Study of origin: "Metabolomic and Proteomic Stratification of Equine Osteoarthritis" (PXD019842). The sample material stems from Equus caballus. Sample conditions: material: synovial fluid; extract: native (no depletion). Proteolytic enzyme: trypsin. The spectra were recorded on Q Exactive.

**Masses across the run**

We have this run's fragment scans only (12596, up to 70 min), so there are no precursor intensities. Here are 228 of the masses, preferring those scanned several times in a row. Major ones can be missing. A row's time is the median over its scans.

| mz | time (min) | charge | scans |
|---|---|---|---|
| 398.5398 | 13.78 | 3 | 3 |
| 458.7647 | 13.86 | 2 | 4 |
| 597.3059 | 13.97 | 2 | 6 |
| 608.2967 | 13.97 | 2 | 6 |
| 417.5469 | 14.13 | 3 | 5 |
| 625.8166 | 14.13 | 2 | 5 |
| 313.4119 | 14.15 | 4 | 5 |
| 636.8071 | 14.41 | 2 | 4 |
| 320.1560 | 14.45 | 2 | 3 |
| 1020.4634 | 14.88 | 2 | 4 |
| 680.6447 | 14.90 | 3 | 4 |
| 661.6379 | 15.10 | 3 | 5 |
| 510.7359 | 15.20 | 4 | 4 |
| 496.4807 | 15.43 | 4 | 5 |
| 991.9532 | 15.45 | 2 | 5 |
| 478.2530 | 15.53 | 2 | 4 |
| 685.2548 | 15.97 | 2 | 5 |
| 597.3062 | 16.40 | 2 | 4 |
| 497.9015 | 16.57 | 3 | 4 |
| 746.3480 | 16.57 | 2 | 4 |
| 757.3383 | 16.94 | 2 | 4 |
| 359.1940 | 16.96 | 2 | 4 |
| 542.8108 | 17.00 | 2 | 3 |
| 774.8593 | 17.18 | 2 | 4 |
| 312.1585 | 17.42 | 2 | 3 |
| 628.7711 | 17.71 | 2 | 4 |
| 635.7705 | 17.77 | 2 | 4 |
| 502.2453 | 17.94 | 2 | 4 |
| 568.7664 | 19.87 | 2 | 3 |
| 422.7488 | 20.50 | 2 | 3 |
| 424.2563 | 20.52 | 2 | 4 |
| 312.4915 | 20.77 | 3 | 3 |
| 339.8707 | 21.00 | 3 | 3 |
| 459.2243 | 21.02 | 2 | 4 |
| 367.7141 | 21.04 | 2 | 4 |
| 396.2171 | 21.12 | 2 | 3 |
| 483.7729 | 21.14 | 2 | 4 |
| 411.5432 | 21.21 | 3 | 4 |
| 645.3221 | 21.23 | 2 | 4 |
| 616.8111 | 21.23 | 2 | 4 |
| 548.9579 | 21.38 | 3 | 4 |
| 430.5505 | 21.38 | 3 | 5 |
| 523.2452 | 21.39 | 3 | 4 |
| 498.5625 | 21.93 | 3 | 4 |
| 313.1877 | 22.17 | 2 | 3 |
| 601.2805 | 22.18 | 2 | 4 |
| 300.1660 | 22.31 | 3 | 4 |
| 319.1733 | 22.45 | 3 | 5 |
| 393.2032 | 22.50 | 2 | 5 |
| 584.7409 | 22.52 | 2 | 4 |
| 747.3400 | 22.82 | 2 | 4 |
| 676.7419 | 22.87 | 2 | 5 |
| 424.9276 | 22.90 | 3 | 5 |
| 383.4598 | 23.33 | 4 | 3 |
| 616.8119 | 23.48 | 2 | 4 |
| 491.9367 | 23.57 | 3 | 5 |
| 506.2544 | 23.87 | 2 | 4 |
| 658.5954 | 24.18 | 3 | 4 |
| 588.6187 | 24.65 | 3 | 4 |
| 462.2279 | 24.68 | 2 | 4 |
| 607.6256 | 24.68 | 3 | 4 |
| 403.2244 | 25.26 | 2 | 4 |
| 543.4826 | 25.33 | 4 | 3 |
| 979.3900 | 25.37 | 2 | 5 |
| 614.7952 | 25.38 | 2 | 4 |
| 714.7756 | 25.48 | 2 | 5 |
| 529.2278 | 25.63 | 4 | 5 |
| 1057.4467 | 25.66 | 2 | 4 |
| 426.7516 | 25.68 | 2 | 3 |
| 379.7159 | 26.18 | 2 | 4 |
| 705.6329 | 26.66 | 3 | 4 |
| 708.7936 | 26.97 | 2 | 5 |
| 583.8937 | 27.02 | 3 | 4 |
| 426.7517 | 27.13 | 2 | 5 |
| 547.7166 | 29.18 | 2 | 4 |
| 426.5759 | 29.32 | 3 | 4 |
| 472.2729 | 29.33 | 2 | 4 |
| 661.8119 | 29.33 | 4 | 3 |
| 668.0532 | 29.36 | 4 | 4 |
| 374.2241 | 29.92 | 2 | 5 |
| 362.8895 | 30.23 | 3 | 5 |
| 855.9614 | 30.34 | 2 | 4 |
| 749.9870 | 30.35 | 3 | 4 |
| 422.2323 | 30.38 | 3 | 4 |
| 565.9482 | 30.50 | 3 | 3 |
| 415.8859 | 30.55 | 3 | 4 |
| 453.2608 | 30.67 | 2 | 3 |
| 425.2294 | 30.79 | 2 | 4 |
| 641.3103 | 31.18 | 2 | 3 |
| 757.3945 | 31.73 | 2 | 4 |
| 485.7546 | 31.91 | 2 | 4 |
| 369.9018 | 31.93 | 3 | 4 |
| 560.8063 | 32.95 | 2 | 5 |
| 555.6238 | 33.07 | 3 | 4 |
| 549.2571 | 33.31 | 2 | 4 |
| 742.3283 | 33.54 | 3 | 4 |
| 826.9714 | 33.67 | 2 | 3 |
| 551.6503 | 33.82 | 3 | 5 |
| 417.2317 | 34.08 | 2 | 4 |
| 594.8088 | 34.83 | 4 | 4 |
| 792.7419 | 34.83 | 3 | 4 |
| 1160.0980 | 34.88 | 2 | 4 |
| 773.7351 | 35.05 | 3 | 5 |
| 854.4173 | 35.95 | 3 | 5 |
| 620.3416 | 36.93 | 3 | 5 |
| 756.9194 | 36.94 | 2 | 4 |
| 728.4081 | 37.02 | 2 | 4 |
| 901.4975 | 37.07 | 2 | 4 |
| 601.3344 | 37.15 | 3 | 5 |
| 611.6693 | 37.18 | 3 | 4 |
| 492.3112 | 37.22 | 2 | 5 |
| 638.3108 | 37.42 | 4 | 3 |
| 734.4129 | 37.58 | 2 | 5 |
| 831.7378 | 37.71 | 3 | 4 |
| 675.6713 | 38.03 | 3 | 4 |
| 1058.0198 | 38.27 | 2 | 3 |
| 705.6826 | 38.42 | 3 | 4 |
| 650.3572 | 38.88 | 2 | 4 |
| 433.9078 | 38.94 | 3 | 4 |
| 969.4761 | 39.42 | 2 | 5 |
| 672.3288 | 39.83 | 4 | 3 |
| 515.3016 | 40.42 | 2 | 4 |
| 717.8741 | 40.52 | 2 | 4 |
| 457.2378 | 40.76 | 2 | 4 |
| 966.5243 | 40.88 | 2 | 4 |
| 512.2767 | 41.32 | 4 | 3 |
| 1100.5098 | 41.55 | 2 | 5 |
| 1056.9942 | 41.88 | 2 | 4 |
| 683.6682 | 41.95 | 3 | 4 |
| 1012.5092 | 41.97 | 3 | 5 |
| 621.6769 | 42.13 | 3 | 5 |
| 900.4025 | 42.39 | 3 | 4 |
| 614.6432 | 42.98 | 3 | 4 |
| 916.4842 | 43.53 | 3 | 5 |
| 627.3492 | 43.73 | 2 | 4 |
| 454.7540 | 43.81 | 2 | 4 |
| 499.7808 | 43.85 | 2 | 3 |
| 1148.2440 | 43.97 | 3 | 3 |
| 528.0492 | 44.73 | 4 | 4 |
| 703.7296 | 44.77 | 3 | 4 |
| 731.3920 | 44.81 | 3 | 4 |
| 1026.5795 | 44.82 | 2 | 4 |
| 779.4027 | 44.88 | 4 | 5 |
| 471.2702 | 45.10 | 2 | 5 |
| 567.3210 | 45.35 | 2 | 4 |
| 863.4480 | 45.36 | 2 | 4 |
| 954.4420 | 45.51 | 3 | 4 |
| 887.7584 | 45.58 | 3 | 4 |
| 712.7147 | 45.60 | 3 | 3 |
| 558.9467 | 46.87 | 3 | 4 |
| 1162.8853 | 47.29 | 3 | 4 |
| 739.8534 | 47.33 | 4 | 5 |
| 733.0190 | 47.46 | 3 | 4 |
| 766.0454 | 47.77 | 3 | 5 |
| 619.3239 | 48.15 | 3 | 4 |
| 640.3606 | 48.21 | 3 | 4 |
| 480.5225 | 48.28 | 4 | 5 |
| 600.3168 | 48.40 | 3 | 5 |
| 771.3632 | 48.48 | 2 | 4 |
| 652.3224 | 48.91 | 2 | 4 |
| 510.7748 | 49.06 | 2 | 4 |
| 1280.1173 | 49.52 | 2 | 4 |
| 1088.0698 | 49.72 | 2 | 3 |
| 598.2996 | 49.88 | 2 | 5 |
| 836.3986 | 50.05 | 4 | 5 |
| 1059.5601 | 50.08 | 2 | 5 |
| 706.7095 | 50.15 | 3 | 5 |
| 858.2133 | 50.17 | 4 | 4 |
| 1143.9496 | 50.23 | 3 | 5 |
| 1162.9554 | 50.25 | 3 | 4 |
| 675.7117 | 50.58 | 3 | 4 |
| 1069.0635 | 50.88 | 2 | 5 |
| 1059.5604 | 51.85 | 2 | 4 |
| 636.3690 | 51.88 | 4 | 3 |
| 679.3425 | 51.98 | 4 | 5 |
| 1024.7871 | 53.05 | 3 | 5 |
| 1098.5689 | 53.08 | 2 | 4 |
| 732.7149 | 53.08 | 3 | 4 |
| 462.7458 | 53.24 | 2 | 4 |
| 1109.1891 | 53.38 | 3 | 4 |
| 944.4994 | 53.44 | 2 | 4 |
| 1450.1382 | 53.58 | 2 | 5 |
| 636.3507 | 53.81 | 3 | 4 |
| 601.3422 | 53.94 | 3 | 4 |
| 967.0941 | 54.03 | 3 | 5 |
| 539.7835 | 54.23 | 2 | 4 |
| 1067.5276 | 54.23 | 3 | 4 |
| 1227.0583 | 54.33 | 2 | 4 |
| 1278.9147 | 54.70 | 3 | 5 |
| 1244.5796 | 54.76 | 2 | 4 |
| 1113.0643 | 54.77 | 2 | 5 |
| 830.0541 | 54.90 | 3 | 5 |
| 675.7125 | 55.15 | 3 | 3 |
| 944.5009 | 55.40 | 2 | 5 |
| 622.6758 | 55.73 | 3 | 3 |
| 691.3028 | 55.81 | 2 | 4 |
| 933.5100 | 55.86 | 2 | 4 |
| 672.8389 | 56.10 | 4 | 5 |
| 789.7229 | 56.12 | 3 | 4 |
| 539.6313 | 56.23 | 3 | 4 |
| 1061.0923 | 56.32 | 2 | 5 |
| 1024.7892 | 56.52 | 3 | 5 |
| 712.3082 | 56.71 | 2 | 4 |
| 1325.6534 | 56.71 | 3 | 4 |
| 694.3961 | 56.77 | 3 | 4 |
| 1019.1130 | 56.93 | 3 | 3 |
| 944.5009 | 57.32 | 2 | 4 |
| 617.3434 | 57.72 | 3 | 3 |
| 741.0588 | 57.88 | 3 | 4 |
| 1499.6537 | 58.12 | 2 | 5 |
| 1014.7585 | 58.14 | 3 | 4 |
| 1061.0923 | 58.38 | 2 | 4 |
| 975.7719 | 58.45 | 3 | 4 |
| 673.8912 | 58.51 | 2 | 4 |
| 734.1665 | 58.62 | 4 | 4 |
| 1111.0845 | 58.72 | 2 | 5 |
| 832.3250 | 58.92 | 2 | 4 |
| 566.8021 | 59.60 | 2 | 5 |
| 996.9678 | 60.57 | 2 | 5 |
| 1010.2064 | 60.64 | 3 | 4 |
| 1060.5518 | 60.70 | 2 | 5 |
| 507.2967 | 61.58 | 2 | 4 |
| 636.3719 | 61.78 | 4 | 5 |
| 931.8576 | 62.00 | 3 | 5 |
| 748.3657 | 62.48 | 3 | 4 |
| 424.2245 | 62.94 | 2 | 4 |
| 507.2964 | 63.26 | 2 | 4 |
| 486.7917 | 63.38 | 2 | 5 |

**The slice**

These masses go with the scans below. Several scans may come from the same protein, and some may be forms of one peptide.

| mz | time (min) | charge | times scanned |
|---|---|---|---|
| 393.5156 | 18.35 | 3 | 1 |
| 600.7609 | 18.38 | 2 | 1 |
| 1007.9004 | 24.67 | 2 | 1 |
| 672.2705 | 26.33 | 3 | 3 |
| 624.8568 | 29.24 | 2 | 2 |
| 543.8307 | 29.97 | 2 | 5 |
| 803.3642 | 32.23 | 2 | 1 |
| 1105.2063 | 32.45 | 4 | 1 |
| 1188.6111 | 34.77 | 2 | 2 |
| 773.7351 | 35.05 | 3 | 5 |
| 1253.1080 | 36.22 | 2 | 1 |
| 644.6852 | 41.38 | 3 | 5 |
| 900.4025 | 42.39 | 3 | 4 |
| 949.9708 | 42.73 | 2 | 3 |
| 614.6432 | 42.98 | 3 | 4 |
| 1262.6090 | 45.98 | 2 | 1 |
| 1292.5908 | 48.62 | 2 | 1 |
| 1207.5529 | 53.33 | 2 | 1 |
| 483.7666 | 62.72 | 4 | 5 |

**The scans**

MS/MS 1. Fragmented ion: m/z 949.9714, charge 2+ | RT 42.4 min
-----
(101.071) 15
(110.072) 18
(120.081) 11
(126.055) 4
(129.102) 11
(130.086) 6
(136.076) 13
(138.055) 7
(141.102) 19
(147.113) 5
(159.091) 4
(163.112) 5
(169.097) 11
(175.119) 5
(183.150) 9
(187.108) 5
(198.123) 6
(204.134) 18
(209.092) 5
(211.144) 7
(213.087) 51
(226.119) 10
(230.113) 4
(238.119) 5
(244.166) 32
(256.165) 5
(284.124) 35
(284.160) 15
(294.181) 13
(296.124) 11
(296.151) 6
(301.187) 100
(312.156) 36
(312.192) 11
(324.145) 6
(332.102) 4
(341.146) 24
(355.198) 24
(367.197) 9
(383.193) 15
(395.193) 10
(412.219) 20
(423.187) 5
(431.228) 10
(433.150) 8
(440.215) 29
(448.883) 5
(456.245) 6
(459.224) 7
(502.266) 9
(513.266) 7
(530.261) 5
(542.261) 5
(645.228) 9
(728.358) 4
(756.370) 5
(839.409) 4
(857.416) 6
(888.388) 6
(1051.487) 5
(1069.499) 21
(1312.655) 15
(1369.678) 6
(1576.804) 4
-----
Best hit: [Carbamidomethyl]-APDVFPLTIC[Carbamidomethyl]GNTPDPK
ID confidence: about even
Lower-ranked matches: APD[Carbamidomethyl]VFPLTIC[Carbamidomethyl]GNTPDPK, less likely
The doubt is over which residue is modified.
From: Immunoglobulin heavy constant mu (IGHM, H9GZQ9), if the peptide is right
Annotation (first sequence):
101.07: a1
120.08: immonium F
129.10: y1-H2O
130.09: y1-NH3
147.11: y1
198.12: a2
226.12: b2
244.17: y2
294.18: internal-PLT-H2O
312.16: internal-PDV
312.19: internal-PLT
332.10: internal-C[Carbamidomethyl]GN
341.15: b3
412.22: a4
433.15: internal-C[Carbamidomethyl]GNT
440.22: b4
456.25: y4
459.22: internal-PDVF
728.36: y7
888.39: y8
1312.66: y12

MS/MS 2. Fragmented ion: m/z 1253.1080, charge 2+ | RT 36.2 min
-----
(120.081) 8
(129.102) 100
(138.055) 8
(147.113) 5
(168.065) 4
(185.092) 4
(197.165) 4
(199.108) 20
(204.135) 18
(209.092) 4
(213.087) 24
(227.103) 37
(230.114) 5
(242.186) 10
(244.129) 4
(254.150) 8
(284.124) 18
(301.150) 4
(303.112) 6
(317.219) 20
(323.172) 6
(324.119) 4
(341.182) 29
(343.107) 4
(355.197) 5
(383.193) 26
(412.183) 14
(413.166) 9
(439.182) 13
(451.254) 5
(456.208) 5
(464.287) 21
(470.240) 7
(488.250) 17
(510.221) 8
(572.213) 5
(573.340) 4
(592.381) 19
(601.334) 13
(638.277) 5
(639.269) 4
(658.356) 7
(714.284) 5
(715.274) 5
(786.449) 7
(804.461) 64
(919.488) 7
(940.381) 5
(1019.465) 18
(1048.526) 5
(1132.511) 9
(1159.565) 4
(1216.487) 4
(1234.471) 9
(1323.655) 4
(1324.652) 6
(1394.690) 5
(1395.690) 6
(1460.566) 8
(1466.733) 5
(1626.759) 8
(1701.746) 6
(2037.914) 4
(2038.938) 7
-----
Best hit: LKPEPDAQC[Carbamidomethyl]AAFQ[Deamidated]EDPDKFLGK
ID confidence: highly likely
From: Albumin (ALB, P35747)
Annotation:
120.08: immonium F
129.10: y1-H2O
147.11: y1
204.14: y2
242.19: b2
284.12: internal-PDA
303.11: internal-C[Carbamidomethyl]AA
317.22: y3
341.18: internal-PDK
355.20: internal-KPE
412.18: internal-PDAQ
413.17: internal-EPDA
439.18: internal-PEPD
451.25: b4-NH3
456.21: internal-DPDK
464.29: y4
488.25: internal-PDKF
510.22: internal-PEPDA
572.21: internal-PDAQC[Carbamidomethyl]
592.38: y5
601.33: internal-PDKFL
638.28: internal-PEPDAQ
658.36: internal-PDKFLG
786.45: y7-H2O
804.46: y7
919.49: y8
1019.47: y18++
1048.53: y9
1132.51: y20++
1159.57: y10-H2O
1324.65: y11
1395.69: y12
1626.76: y14
1701.75: b15
2037.91: y18

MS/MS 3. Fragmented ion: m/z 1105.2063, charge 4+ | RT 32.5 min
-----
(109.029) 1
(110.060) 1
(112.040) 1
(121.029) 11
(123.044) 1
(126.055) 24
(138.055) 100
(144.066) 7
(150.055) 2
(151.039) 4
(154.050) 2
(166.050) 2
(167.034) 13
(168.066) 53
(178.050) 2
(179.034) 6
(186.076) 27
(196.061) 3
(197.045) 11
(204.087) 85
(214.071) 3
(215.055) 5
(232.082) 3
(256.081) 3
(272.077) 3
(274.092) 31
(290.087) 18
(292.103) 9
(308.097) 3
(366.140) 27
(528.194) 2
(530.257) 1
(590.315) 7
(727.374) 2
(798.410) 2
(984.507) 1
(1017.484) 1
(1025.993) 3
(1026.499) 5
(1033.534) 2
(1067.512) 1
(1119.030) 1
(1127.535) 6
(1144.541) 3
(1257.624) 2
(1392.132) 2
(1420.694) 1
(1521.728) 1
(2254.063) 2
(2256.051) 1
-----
Best hit: SSLNQTYIC[Carbamidomethyl]SVAHPASSTK, glycosylated (about 2367 Da of glycan, composition uncertain)
ID confidence: highly likely
From: Immunoglobulin heavy constant mu (IGHM, H9GZQ9)
Annotation:
138.06: HexNAc fragment oxonium
144.07: HexNAc fragment oxonium
168.07: HexNAc-2H2O oxonium
186.08: HexNAc-H2O oxonium
204.09: HexNAc oxonium
274.09: NeuAc-H2O oxonium
292.10: NeuAc oxonium
366.14: HexHexNAc oxonium
528.19: Hex2HexNAc oxonium
530.26: b5
590.32: y6
727.37: y7
798.41: y8
984.51: y10
1025.99: Y0++
1026.50: Y0++ isotope
1144.54: y11
1257.62: y12
1420.69: y13
1521.73: y14
2254.06: Y1

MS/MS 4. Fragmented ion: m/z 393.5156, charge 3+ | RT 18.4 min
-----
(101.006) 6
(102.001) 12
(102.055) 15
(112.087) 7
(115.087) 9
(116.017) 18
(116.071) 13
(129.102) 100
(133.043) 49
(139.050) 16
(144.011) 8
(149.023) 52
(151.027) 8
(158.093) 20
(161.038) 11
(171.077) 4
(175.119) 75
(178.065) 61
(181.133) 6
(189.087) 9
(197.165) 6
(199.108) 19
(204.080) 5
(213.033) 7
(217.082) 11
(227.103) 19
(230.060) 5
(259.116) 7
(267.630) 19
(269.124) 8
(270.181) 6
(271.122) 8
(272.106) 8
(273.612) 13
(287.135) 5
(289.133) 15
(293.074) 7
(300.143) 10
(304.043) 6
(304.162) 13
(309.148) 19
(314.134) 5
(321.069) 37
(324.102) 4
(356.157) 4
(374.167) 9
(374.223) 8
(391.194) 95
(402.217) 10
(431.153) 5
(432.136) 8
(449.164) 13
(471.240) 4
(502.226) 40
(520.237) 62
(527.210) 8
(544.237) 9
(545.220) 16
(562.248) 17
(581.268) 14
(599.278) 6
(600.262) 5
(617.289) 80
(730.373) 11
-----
Best hit: C[Carbamidomethyl]C[Carbamidomethyl]KLPESER
ID confidence: almost certain
From: Albumin (ALB, P35747)
Annotation:
102.06: immonium E
112.09: immonium R-NH3
133.04: a1
158.09: y1-NH3
175.12: y1
189.09: internal-ES-CO
199.11: internal-PE-CO
217.08: internal-ES
227.10: internal-PE
287.14: y2-NH3
289.13: internal-C[Carbamidomethyl]K
293.07: a2
300.14: y5-H2O++
304.16: y2
309.15: y5++
314.13: internal-PES
321.07: b2
374.17: y3-NH3
391.19: y3
402.22: internal-C[Carbamidomethyl]KL
431.15: b3-H2O
432.14: b3-NH3
449.16: b3
502.23: y4-H2O
520.24: y4
544.24: b4-H2O
545.22: b4-NH3
562.25: b4
599.28: y5-H2O
600.26: y5-NH3
617.29: y5
730.37: y6

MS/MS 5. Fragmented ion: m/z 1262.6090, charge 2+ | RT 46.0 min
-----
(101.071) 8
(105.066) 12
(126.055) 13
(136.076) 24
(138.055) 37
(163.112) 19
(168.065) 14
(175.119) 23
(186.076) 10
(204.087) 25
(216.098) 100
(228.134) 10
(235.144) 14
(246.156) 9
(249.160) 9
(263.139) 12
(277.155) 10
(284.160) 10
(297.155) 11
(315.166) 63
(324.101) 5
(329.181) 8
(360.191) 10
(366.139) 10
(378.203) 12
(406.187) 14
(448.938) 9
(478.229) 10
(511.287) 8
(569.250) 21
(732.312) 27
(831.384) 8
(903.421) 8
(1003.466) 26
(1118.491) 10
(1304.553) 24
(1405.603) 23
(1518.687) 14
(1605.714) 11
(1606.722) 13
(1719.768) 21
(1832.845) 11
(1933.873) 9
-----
Best hit: SQVYLTLNSLTGEDTAVYYC[Carbamidomethyl]AR
ID confidence: almost certain
From: Immunoglobulin heavy constant mu (IGHM, H9GZQ9)
Annotation:
101.07: immonium Q
136.08: immonium Y
175.12: y1
216.10: b2
228.13: internal-QV
235.14: internal-VY-CO
246.16: y2
249.16: internal-YL-CO
263.14: internal-VY
277.16: internal-YL
297.16: b3-H2O
315.17: b3
324.10: internal-YC[Carbamidomethyl]
329.18: internal-TLN
360.19: internal-YLT-H2O
378.20: internal-YLT
406.19: y3
478.23: b4
569.25: y4
732.31: y5
831.38: y6
1003.47: y8
1118.49: y9
1304.55: y11
1405.60: y12
1518.69: y13
1605.71: y14
1606.72: y14 isotope
1719.77: y15
1832.85: y16

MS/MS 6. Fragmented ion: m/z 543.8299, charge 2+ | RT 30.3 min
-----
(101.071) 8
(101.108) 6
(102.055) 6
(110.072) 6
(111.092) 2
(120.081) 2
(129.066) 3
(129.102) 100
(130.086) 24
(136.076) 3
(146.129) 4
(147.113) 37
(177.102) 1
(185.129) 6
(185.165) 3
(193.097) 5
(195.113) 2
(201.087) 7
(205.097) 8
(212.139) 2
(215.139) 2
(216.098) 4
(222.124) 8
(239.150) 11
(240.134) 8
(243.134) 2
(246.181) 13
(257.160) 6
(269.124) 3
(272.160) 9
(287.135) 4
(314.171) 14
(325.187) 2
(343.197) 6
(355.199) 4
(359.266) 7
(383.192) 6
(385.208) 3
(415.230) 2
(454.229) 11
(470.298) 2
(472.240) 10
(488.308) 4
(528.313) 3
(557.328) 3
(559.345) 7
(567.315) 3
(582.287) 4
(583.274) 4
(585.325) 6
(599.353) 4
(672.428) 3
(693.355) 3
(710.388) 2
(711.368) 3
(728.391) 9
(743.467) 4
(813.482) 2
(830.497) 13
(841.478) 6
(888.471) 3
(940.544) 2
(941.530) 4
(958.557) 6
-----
Best hit: KQSALAELVK
ID confidence: almost certain
From: Albumin (ALB, P35747)
Annotation:
101.07: immonium Q
101.11: a1
102.06: immonium E
129.10: y1-H2O
130.09: y1-NH3
147.11: y1
185.13: internal-AL
201.09: internal-AE
215.14: internal-EL-CO
216.10: internal-QS
239.15: b2-H2O
240.13: b2-NH3
243.13: internal-EL
246.18: y2
257.16: b2
269.12: internal-QSA-H2O
272.16: internal-SAL
287.14: internal-QSA
314.17: internal-LAE
343.20: internal-SALA
359.27: y3
385.21: internal-ALAE
415.23: b4
470.30: y4-H2O
488.31: y4
528.31: b5
559.35: y5
599.35: b6
672.43: y6
710.39: b7-H2O
711.37: b7-NH3
728.39: b7
743.47: y7
813.48: a8
830.50: y8
841.48: b8
940.54: b9
941.53: y9-NH3
958.56: y9

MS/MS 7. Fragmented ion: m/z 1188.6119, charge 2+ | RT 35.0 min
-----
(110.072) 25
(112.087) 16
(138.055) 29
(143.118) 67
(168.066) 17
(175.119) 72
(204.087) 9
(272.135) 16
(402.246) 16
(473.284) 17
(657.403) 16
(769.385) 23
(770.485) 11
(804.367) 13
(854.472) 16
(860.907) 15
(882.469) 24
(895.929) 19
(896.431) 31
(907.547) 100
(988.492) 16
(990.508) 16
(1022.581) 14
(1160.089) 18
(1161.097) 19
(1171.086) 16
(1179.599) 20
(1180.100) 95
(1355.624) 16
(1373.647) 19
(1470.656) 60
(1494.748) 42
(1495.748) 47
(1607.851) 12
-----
Best hit: [Carbamidomethyl]-LPESERLPC[Carbamidomethyl]SENHLALALNR
ID confidence: about even
Lower-ranked matches: LPE[Carbamidomethyl]SERLPC[Carbamidomethyl]SENHLALALNR, less likely
The doubt is over which residue is modified.
From: Albumin (ALB, P35747), if the peptide is right
Annotation (first sequence):
110.07: immonium H
112.09: immonium R-NH3
143.12: a1
175.12: y1
272.14: y2-NH3
402.25: y3
473.28: y4
657.40: y6
769.39: b6
770.49: y7
854.47: a7
882.47: b7
895.93: b15++
896.43: b15++ isotope
907.55: y8
990.51: y17++
1179.60: precursor-H2O++
1180.10: precursor-NH3++
1355.62: b11
1494.75: y13
1495.75: y13 isotope

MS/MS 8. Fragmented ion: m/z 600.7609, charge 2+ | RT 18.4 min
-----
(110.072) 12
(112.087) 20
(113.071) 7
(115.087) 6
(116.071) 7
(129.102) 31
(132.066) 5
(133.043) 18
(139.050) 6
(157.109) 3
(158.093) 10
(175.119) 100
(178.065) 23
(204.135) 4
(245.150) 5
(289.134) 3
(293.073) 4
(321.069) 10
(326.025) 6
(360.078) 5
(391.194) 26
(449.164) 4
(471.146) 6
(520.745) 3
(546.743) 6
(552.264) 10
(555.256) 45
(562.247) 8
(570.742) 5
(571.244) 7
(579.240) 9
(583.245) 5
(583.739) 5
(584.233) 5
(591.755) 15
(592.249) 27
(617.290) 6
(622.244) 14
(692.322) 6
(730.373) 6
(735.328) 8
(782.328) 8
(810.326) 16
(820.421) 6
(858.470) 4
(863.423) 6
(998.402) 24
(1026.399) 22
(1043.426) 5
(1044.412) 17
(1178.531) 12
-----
Best hit: no peptide assigned

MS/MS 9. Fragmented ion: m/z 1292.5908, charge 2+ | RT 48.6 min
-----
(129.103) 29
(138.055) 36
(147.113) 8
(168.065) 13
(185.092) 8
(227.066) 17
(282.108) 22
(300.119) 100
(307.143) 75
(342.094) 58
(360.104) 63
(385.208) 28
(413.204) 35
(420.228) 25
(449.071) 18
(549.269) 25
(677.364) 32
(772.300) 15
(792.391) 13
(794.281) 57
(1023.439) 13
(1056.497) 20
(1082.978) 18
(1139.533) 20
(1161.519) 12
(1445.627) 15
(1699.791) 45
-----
Best hit: EDDLPSDLPALAADFAEDKEIC[Carbamidomethyl]K, carrying a sodium ion in place of a proton (+21.982 Da) at an undetermined site
ID confidence: highly likely
From: Albumin (ALB, P35747)
Annotation:
129.10: y1-H2O
147.11: y1
185.09: internal-PS
227.07: b2-H2O
282.11: internal-PSD-H2O
300.12: internal-PSD
307.14: y2
342.09: b3-H2O
360.10: b3
413.20: internal-DLPS
420.23: y3
549.27: y4
677.36: y5
772.30: b7
792.39: y6
1056.50: y19++
1082.98: b20++
1139.53: y9
1445.63: b14
1699.79: y15

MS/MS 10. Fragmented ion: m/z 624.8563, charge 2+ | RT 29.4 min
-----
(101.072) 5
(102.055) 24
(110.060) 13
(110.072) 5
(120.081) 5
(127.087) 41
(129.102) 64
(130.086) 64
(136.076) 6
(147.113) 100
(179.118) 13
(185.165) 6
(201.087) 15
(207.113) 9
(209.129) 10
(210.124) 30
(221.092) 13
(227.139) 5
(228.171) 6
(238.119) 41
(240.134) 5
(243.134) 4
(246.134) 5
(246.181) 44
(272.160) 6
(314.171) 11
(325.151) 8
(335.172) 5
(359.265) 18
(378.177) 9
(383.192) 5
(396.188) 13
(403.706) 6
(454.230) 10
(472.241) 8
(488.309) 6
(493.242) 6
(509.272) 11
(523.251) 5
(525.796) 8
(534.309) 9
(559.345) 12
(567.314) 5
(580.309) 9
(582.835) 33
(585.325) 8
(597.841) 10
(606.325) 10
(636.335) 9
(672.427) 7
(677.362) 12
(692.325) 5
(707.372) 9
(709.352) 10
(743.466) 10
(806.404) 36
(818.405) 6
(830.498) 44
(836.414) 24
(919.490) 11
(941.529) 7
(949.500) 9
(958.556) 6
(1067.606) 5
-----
Relative to scan 6, this peptide measures about 162.05 Da heavier. Shared peaks include that scan's y2, y3, y4, y5, y6, y7, y8 and y9.
Best hit: K[Hex]QSALAELVK
ID confidence: highly likely
From: Albumin (ALB, P35747)
Annotation:
101.07: immonium Q
102.06: immonium E
129.10: y1-H2O
130.09: y1-NH3
147.11: y1
228.17: y2-H2O
246.18: y2
272.16: internal-SAL
314.17: internal-LAE
359.27: y3
488.31: y4
559.35: y5
672.43: y6
743.47: y7
830.50: y8
941.53: y9-NH3
958.56: y9

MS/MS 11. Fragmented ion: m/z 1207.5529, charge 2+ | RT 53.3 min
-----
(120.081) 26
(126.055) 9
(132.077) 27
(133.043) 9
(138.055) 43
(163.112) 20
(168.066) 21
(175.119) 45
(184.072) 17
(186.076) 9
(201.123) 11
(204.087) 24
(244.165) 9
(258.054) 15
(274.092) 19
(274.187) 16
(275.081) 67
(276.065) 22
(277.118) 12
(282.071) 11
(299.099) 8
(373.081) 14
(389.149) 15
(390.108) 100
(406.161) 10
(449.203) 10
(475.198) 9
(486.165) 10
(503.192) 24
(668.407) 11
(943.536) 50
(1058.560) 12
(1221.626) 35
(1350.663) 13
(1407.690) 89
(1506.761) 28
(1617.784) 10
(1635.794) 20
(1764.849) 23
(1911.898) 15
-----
Best hit: NC[Carbamidomethyl]DLFEEVGEYDFQN[Ammonia-loss]ALIVR
ID confidence: more likely than not
Lower-ranked matches: NC[Carbamidomethyl]DLFEEVGEYDFQ[Ammonia-loss]NALIVR, less likely
The doubt is over which residue is modified.
From: Albumin (ALB, P35747), if the peptide is right
Annotation (first sequence):
120.08: immonium F
133.04: immonium C(cam)
175.12: y1
258.05: b2-NH3
274.19: y2
275.08: b2
276.07: internal-C[Carbamidomethyl]D
277.12: internal-FE
373.08: b3-NH3
389.15: internal-C[Carbamidomethyl]DL
390.11: b3
406.16: internal-FEE
449.20: internal-VGEY
475.20: a4
486.17: b4-NH3
503.19: b4
668.41: y6
943.54: y8
1058.56: y9
1221.63: y10
1350.66: y11
1407.69: y12
1506.76: y13
1617.78: y14-H2O
1635.79: y14
1764.85: y15
1911.90: y16

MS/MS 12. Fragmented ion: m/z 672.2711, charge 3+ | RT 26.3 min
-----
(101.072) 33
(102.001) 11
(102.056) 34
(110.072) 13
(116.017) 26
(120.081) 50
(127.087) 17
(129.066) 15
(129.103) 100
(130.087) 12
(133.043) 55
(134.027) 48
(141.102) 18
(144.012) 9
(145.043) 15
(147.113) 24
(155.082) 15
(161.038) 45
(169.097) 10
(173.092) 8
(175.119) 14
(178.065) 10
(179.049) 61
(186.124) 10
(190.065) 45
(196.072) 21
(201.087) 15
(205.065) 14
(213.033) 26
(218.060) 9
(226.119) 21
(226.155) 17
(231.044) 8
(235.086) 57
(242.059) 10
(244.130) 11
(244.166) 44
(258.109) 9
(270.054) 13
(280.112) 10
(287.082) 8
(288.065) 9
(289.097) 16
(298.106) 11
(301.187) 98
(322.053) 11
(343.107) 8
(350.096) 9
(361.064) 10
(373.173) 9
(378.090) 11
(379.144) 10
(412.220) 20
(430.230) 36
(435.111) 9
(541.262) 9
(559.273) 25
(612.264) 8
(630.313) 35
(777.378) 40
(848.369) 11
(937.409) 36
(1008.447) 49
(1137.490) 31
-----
Best hit: [Carbamidomethyl]-C[Carbamidomethyl]C[Carbamidomethyl]GAEDKEAC[Carbamidomethyl]FAEEGPK
ID confidence: more likely than not
From: a variant or close relative of Albumin (ALB, P35747), if the peptide is right
Annotation:
102.06: immonium E
120.08: immonium F
129.10: y1-H2O
130.09: y1-NH3
133.04: immonium C(cam)
147.11: y1
190.07: a1
218.06: b1
226.16: y2-H2O
244.17: y2
258.11: internal-GAE
289.10: internal-C[Carbamidomethyl]GA
301.19: y3
350.10: a2
373.17: internal-EDK
378.09: b2
379.14: internal-AC[Carbamidomethyl]F
412.22: y4-H2O
430.23: y4
435.11: b3
541.26: y5-H2O
559.27: y5
630.31: y6
777.38: y7
937.41: y8
1008.45: y9
1137.49: y10

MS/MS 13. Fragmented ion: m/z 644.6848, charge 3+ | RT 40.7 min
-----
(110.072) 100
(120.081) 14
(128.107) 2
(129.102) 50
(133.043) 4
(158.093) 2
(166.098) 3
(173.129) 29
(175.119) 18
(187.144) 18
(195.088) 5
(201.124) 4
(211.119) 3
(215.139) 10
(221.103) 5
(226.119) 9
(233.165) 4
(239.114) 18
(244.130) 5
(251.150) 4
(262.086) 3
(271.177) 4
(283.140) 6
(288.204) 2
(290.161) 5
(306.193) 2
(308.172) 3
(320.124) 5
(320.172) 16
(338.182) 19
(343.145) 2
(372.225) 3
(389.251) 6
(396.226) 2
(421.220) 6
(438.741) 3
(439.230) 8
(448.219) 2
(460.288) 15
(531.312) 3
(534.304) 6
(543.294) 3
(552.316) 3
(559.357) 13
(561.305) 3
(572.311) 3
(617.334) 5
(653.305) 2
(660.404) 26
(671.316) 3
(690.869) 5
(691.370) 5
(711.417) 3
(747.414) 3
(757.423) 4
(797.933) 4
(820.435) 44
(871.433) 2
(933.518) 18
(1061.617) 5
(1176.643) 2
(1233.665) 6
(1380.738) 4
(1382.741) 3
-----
Best hit: SLHTLFGDKLC[Carbamidomethyl]TVATLR
ID confidence: almost certain
From: Albumin (ALB, P35747)
Annotation:
110.07: immonium H
120.08: immonium F
133.04: immonium C(cam)
158.09: y1-NH3
173.13: a2
175.12: y1
187.14: internal-TL-CO
201.12: b2
211.12: internal-HT-CO
215.14: internal-TL
221.10: internal-HT-H2O
239.11: internal-HT
244.13: internal-DK
251.15: internal-LH
262.09: internal-C[Carbamidomethyl]T
271.18: y2-NH3
288.20: y2
320.12: internal-FGD
320.17: b3-H2O
338.18: b3
372.23: y3-NH3
389.25: y3
421.22: b4-H2O
439.23: b4
448.22: internal-FGDK
460.29: y4
531.31: y9++
534.30: b5-H2O
552.32: b5
559.36: y5
617.33: y11++
660.40: y6
690.87: y12++
691.37: y12++ isotope
747.41: y13++
797.93: y14++
820.44: y7
871.43: b8
933.52: y8
1061.62: y9
1176.64: y10
1233.67: y11
1380.74: y12

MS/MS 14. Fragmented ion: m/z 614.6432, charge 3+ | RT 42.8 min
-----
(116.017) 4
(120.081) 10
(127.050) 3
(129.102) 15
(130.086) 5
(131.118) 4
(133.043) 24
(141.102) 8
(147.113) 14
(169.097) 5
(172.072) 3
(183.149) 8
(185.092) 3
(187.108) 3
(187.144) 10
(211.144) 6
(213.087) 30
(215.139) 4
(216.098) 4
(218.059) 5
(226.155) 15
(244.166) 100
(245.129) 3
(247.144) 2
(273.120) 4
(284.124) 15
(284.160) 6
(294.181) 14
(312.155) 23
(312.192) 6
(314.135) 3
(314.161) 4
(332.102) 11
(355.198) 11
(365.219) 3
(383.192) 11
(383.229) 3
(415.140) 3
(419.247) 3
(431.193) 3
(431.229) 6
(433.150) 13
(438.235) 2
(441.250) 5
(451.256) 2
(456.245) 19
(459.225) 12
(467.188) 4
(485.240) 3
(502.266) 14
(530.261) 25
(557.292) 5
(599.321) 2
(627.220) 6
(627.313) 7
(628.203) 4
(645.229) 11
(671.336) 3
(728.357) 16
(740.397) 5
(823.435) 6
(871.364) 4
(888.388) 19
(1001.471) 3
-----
Best hit: APDVFPLTIC[Carbamidomethyl]GNTPDPK
ID confidence: almost certain
From: Immunoglobulin heavy constant mu (IGHM, H9GZQ9)
Annotation:
120.08: immonium F
129.10: y1-H2O
130.09: y1-NH3
133.04: immonium C(cam)
141.10: a2
147.11: y1
169.10: b2
172.07: internal-GN
183.15: internal-PL-CO
185.09: internal-PD-CO
187.14: internal-LT-CO
211.14: internal-PL
213.09: internal-PD
215.14: internal-LT
216.10: internal-NT
218.06: internal-C[Carbamidomethyl]G
226.16: y2-H2O
244.17: y2
245.13: internal-FP
247.14: internal-VF
273.12: internal-GNT
284.12: b3
294.18: internal-PLT-H2O
312.16: internal-PDV
312.19: internal-PLT
314.14: internal-TPD
332.10: internal-C[Carbamidomethyl]GN
355.20: a4
383.19: b4
433.15: internal-C[Carbamidomethyl]GNT
438.24: y4-H2O
456.25: y4
459.23: internal-PDVF
502.27: a5
530.26: b5
557.29: y5
599.32: a6
627.31: b6
671.34: y6
728.36: y7
740.40: b7
823.44: b8-H2O
871.36: y8-NH3
888.39: y8
1001.47: y9

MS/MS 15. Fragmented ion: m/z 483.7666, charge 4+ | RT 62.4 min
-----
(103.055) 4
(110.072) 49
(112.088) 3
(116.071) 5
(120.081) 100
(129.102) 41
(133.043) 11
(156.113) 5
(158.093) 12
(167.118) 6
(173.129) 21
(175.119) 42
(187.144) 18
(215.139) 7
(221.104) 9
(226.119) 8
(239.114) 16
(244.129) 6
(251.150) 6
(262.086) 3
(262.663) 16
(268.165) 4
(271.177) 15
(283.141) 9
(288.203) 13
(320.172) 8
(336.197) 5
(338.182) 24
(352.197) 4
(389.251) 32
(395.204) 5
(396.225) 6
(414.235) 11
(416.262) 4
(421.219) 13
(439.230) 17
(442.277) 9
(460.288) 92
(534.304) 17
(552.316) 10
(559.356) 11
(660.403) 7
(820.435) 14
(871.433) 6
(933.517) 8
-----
The same neutral mass as scan 13, in a different charge state, but 22 min later. Shared peaks include scan 13's y1, y2, y3, y4, y5, y6, y7 and y8.
Best hit: SLHTLFGDKLC[Carbamidomethyl]TVATLR
ID confidence: almost certain
From: Albumin (ALB, P35747)
Annotation:
110.07: immonium H
112.09: immonium R-NH3
120.08: immonium F
133.04: immonium C(cam)
158.09: y1-NH3
173.13: a2
175.12: y1
187.14: internal-TL-CO
215.14: internal-TL
221.10: internal-HT-H2O
239.11: internal-HT
244.13: internal-DK
251.15: internal-LH
262.09: internal-C[Carbamidomethyl]T
271.18: y2-NH3
288.20: y2
320.17: b3-H2O
338.18: b3
352.20: internal-LHT
389.25: y3
414.24: internal-GDKL
421.22: b4-H2O
439.23: b4
442.28: y4-H2O
460.29: y4
534.30: b5-H2O
552.32: b5
559.36: y5
660.40: y6
820.44: y7
871.43: b8
933.52: y8

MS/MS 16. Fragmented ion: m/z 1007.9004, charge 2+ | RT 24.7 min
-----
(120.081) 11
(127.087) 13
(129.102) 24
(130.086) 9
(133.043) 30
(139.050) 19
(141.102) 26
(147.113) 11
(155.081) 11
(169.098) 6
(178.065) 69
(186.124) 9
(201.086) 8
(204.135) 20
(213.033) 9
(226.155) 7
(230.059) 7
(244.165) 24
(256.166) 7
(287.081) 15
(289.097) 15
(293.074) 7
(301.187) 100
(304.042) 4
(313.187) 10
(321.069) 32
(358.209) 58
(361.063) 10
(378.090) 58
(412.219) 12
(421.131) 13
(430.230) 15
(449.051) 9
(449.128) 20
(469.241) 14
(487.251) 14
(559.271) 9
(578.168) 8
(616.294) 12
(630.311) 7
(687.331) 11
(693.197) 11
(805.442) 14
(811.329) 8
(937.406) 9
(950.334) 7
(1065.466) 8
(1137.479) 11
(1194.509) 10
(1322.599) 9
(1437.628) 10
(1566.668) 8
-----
Best hit: C[Carbamidomethyl]C[Carbamidomethyl]GAEDKEAC[Carbamidomethyl]FAE[Carbamidomethyl]EGPK
ID confidence: less likely
Lower-ranked matches: C[Carbamidomethyl]C[Carbamidomethyl]GAEDKEAC[Carbamidomethyl]FAEE[Carbamidomethyl]GPK, less likely
The doubt is over which residue is modified.
From: a variant or close relative of Albumin (ALB, P35747), if the peptide is right
Annotation (first sequence):
120.08: immonium F
127.09: internal-GP-CO
129.10: y1-H2O
130.09: y1-NH3
133.04: a1
147.11: y1
155.08: internal-GP
201.09: internal-AE
226.16: y2-H2O
244.17: y2
289.10: internal-C[Carbamidomethyl]GA
293.07: a2
301.19: y3
321.07: b2
378.09: b3
412.22: y4-H2O
421.13: a4
430.23: y4
449.13: b4
578.17: b5
616.29: y5
687.33: y6
693.20: b6
950.33: b8
1065.47: y9
1194.51: y10
1322.60: y11
1437.63: y12
1566.67: y13

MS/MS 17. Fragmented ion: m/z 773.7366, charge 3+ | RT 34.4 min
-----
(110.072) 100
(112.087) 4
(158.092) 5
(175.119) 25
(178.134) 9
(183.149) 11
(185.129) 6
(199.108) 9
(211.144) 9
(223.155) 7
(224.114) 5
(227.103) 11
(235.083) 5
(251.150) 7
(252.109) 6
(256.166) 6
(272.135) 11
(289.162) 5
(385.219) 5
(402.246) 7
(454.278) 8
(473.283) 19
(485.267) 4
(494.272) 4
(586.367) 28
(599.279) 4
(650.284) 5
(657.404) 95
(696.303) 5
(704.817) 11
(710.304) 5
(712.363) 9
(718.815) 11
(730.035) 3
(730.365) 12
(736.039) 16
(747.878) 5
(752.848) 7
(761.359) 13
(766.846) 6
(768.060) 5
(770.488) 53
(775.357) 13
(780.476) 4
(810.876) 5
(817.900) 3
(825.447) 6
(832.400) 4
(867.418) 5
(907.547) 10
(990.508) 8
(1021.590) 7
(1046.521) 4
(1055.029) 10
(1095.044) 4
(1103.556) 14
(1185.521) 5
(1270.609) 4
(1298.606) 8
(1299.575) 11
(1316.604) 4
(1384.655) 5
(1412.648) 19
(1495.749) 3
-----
Best hit: LPESERLPC[Carbamidomethyl]SENHLALALNR
ID confidence: almost certain
From: Albumin (ALB, P35747)
Annotation:
110.07: immonium H
112.09: immonium R-NH3
158.09: y1-NH3
175.12: y1
183.15: a2
185.13: internal-LA
199.11: internal-PE-CO
211.14: b2
223.16: internal-HL-CO
224.11: internal-NH-CO
227.10: internal-PE
251.15: internal-HL
252.11: internal-NH
256.17: internal-ALA
272.14: y2-NH3
289.16: y2
385.22: y3-NH3
402.25: y3
454.28: y8++
473.28: y4
586.37: y5
599.28: internal-PESER
657.40: y6
712.36: b6
736.04: y19+++
747.88: y13++
766.85: b13-NH3++
768.06: precursor-NH3+++
770.49: y7
775.36: b13++
825.45: b7
867.42: b15++
907.55: y8
990.51: y17++
1021.59: y9
1046.52: y18-NH3++
1055.03: y18++
1095.04: y19-NH3++
1103.56: y19++
1270.61: a11
1298.61: b11
1384.66: a12
1412.65: b12

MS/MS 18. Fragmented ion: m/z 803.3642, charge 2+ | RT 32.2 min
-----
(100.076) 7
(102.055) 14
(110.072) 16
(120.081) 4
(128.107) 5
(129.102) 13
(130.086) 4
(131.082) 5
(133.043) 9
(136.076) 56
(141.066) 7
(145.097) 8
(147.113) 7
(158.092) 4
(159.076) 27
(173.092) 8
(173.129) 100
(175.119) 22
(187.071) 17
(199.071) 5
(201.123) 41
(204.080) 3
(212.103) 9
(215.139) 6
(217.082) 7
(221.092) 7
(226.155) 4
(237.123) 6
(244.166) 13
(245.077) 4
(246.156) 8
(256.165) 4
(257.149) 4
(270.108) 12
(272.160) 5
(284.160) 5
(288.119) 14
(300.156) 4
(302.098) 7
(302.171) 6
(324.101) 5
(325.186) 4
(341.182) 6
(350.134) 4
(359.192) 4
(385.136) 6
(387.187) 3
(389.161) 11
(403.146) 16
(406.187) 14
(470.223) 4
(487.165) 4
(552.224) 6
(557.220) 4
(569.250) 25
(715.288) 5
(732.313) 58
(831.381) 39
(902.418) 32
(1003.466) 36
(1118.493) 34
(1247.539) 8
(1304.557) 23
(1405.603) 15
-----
Compared with scan 5, this peptide measures about 918.49 Da lighter. Recurring here: scan 5's y3, y4, y5, y6, y8, y9, y11 and y12.
Best hit: SLTGEDTAVYYC[Carbamidomethyl]AR
ID confidence: almost certain
From: Immunoglobulin heavy constant mu (IGHM, H9GZQ9)
Annotation:
102.06: immonium E
131.08: internal-TG-CO
133.04: immonium C(cam)
136.08: immonium Y
141.07: internal-TG-H2O
145.10: internal-TA-CO
158.09: y1-NH3
159.08: internal-TG
173.09: internal-TA
173.13: a2
175.12: y1
187.07: internal-GE
199.07: internal-DT-H2O
201.12: b2
215.14: internal-LT
217.08: internal-DT
245.08: internal-ED
246.16: y2
270.11: internal-TGE-H2O
272.16: internal-LTG
284.16: b3-H2O
288.12: internal-TGE
302.10: internal-GED
302.17: b3
324.10: internal-YC[Carbamidomethyl]
341.18: b4-H2O
359.19: b4
387.19: internal-DTAV
389.16: y3-NH3
403.15: internal-TGED
406.19: y3
470.22: b5-H2O
487.17: internal-YYC[Carbamidomethyl]
552.22: y4-NH3
569.25: y4
715.29: y5-NH3
732.31: y5
831.38: y6
902.42: y7
1003.47: y8
1118.49: y9
1247.54: y10
1304.56: y11
1405.60: y12

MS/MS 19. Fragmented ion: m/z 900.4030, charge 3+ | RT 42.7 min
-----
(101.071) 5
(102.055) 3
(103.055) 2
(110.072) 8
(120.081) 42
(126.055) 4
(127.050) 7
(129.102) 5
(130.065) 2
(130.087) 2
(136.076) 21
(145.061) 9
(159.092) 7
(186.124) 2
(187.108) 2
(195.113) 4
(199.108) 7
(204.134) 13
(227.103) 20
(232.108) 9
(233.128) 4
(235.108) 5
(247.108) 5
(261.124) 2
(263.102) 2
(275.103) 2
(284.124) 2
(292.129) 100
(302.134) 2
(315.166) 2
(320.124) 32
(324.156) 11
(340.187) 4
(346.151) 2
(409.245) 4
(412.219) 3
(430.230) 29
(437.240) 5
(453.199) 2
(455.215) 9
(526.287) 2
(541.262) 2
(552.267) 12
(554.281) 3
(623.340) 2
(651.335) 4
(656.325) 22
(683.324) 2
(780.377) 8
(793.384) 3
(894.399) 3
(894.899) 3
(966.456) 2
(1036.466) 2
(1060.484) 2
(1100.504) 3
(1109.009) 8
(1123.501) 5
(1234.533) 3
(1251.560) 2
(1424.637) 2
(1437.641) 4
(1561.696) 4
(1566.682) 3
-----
Best hit: [Carbamidomethyl]-DFYPPEIDVEWQSNEHPEPEGK
ID confidence: more likely than not
Lower-ranked matches: D[Carbamidomethyl]FYPPEIDVEWQSNEHPEPEGK, less likely
The doubt is over which residue is modified.
From: Immunoglobulin heavy constant mu (IGHM, H9GZQ9), if the peptide is right
Annotation (first sequence):
101.07: immonium Q
102.06: immonium E
110.07: immonium H
120.08: immonium F
129.10: y1-H2O
130.09: y1-NH3
136.08: immonium Y
145.06: a1
159.09: immonium W
186.12: y2-H2O
187.11: y2-NH3
195.11: internal-PP
199.11: internal-PE-CO
204.13: y2
227.10: internal-PE
233.13: internal-YP-CO
261.12: internal-YP
284.12: internal-PEG
292.13: a2
315.17: y3-H2O
320.12: b2
324.16: internal-PPE
340.19: internal-PEI
412.22: y4-H2O
430.23: y4
437.24: internal-PPEI
453.20: y8-NH3++
455.22: internal-PEID
541.26: y5-H2O
552.27: internal-PPEID
554.28: internal-PEIDV
651.34: internal-PPEIDV
656.33: y6
683.32: internal-PEIDVE
793.38: y7
894.40: precursor-H2O+++
1036.47: y9
1060.48: y18++
1100.50: y19-NH3++
1109.01: y19++
1123.50: y10
1234.53: y11-NH3
1251.56: y11
1437.64: y12
1566.68: y13

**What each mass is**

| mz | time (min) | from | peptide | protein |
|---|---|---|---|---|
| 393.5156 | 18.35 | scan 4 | C[Carbamidomethyl]C[Carbamidomethyl]KLPESER | ALB |
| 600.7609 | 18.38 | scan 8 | not assigned | - |
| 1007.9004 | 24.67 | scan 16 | C[Carbamidomethyl]C[Carbamidomethyl]GAEDKEAC[Carbamidomethyl]FAE[Carbamidomethyl]EGPK (only a guess) | a variant or close relative of ALB, if the peptide is right |
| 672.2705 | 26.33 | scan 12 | [Carbamidomethyl]-C[Carbamidomethyl]C[Carbamidomethyl]GAEDKEAC[Carbamidomethyl]FAEEGPK (uncertain) | a variant or close relative of ALB, if the peptide is right |
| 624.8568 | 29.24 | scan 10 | K[Hex]QSALAELVK | ALB |
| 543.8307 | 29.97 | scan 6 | KQSALAELVK | ALB |
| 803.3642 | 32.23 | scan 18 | SLTGEDTAVYYC[Carbamidomethyl]AR | IGHM |
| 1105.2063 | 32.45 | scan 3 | SSLNQTYIC[Carbamidomethyl]SVAHPASSTK, glycosylated (about 2367 Da of glycan, composition uncertain) | IGHM |
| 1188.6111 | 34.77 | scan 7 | [Carbamidomethyl]-LPESERLPC[Carbamidomethyl]SENHLALALNR (uncertain) | ALB, if the peptide is right |
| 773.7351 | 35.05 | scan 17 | LPESERLPC[Carbamidomethyl]SENHLALALNR | ALB |
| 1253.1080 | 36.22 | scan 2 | LKPEPDAQC[Carbamidomethyl]AAFQ[Deamidated]EDPDKFLGK | ALB |
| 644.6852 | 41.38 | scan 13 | SLHTLFGDKLC[Carbamidomethyl]TVATLR | ALB |
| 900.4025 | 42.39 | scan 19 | [Carbamidomethyl]-DFYPPEIDVEWQSNEHPEPEGK (uncertain) | IGHM, if the peptide is right |
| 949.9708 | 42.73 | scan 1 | [Carbamidomethyl]-APDVFPLTIC[Carbamidomethyl]GNTPDPK (uncertain) | IGHM, if the peptide is right |
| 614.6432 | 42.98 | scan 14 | APDVFPLTIC[Carbamidomethyl]GNTPDPK | IGHM |
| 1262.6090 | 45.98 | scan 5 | SQVYLTLNSLTGEDTAVYYC[Carbamidomethyl]AR | IGHM |
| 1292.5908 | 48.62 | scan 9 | EDDLPSDLPALAADFAEDKEIC[Carbamidomethyl]K with a sodium ion in place of a proton (+21.982 Da) (unlocalised) | ALB |
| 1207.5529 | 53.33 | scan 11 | NC[Carbamidomethyl]DLFEEVGEYDFQN[Ammonia-loss]ALIVR (uncertain) | ALB, if the peptide is right |
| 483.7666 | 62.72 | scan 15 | SLHTLFGDKLC[Carbamidomethyl]TVATLR | ALB |

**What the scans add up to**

- Scans 2, 4, 6, 9, 10, 13, 15 and 17: 6 peptides of Albumin (ALB, P35747). These scans cover residues 89-105, 139-160, 318-340, 460-482 and 548-557 of its 607 residues. Scans 7, 11, 12 and 16 may belong here too.
- Scans 3, 5, 14 and 18: 4 peptides of Immunoglobulin heavy constant mu (IGHM, H9GZQ9). These scans cover residues 95-116, 135-151 and 203-221 of its 525 residues. Scans 1 and 19 may belong here too.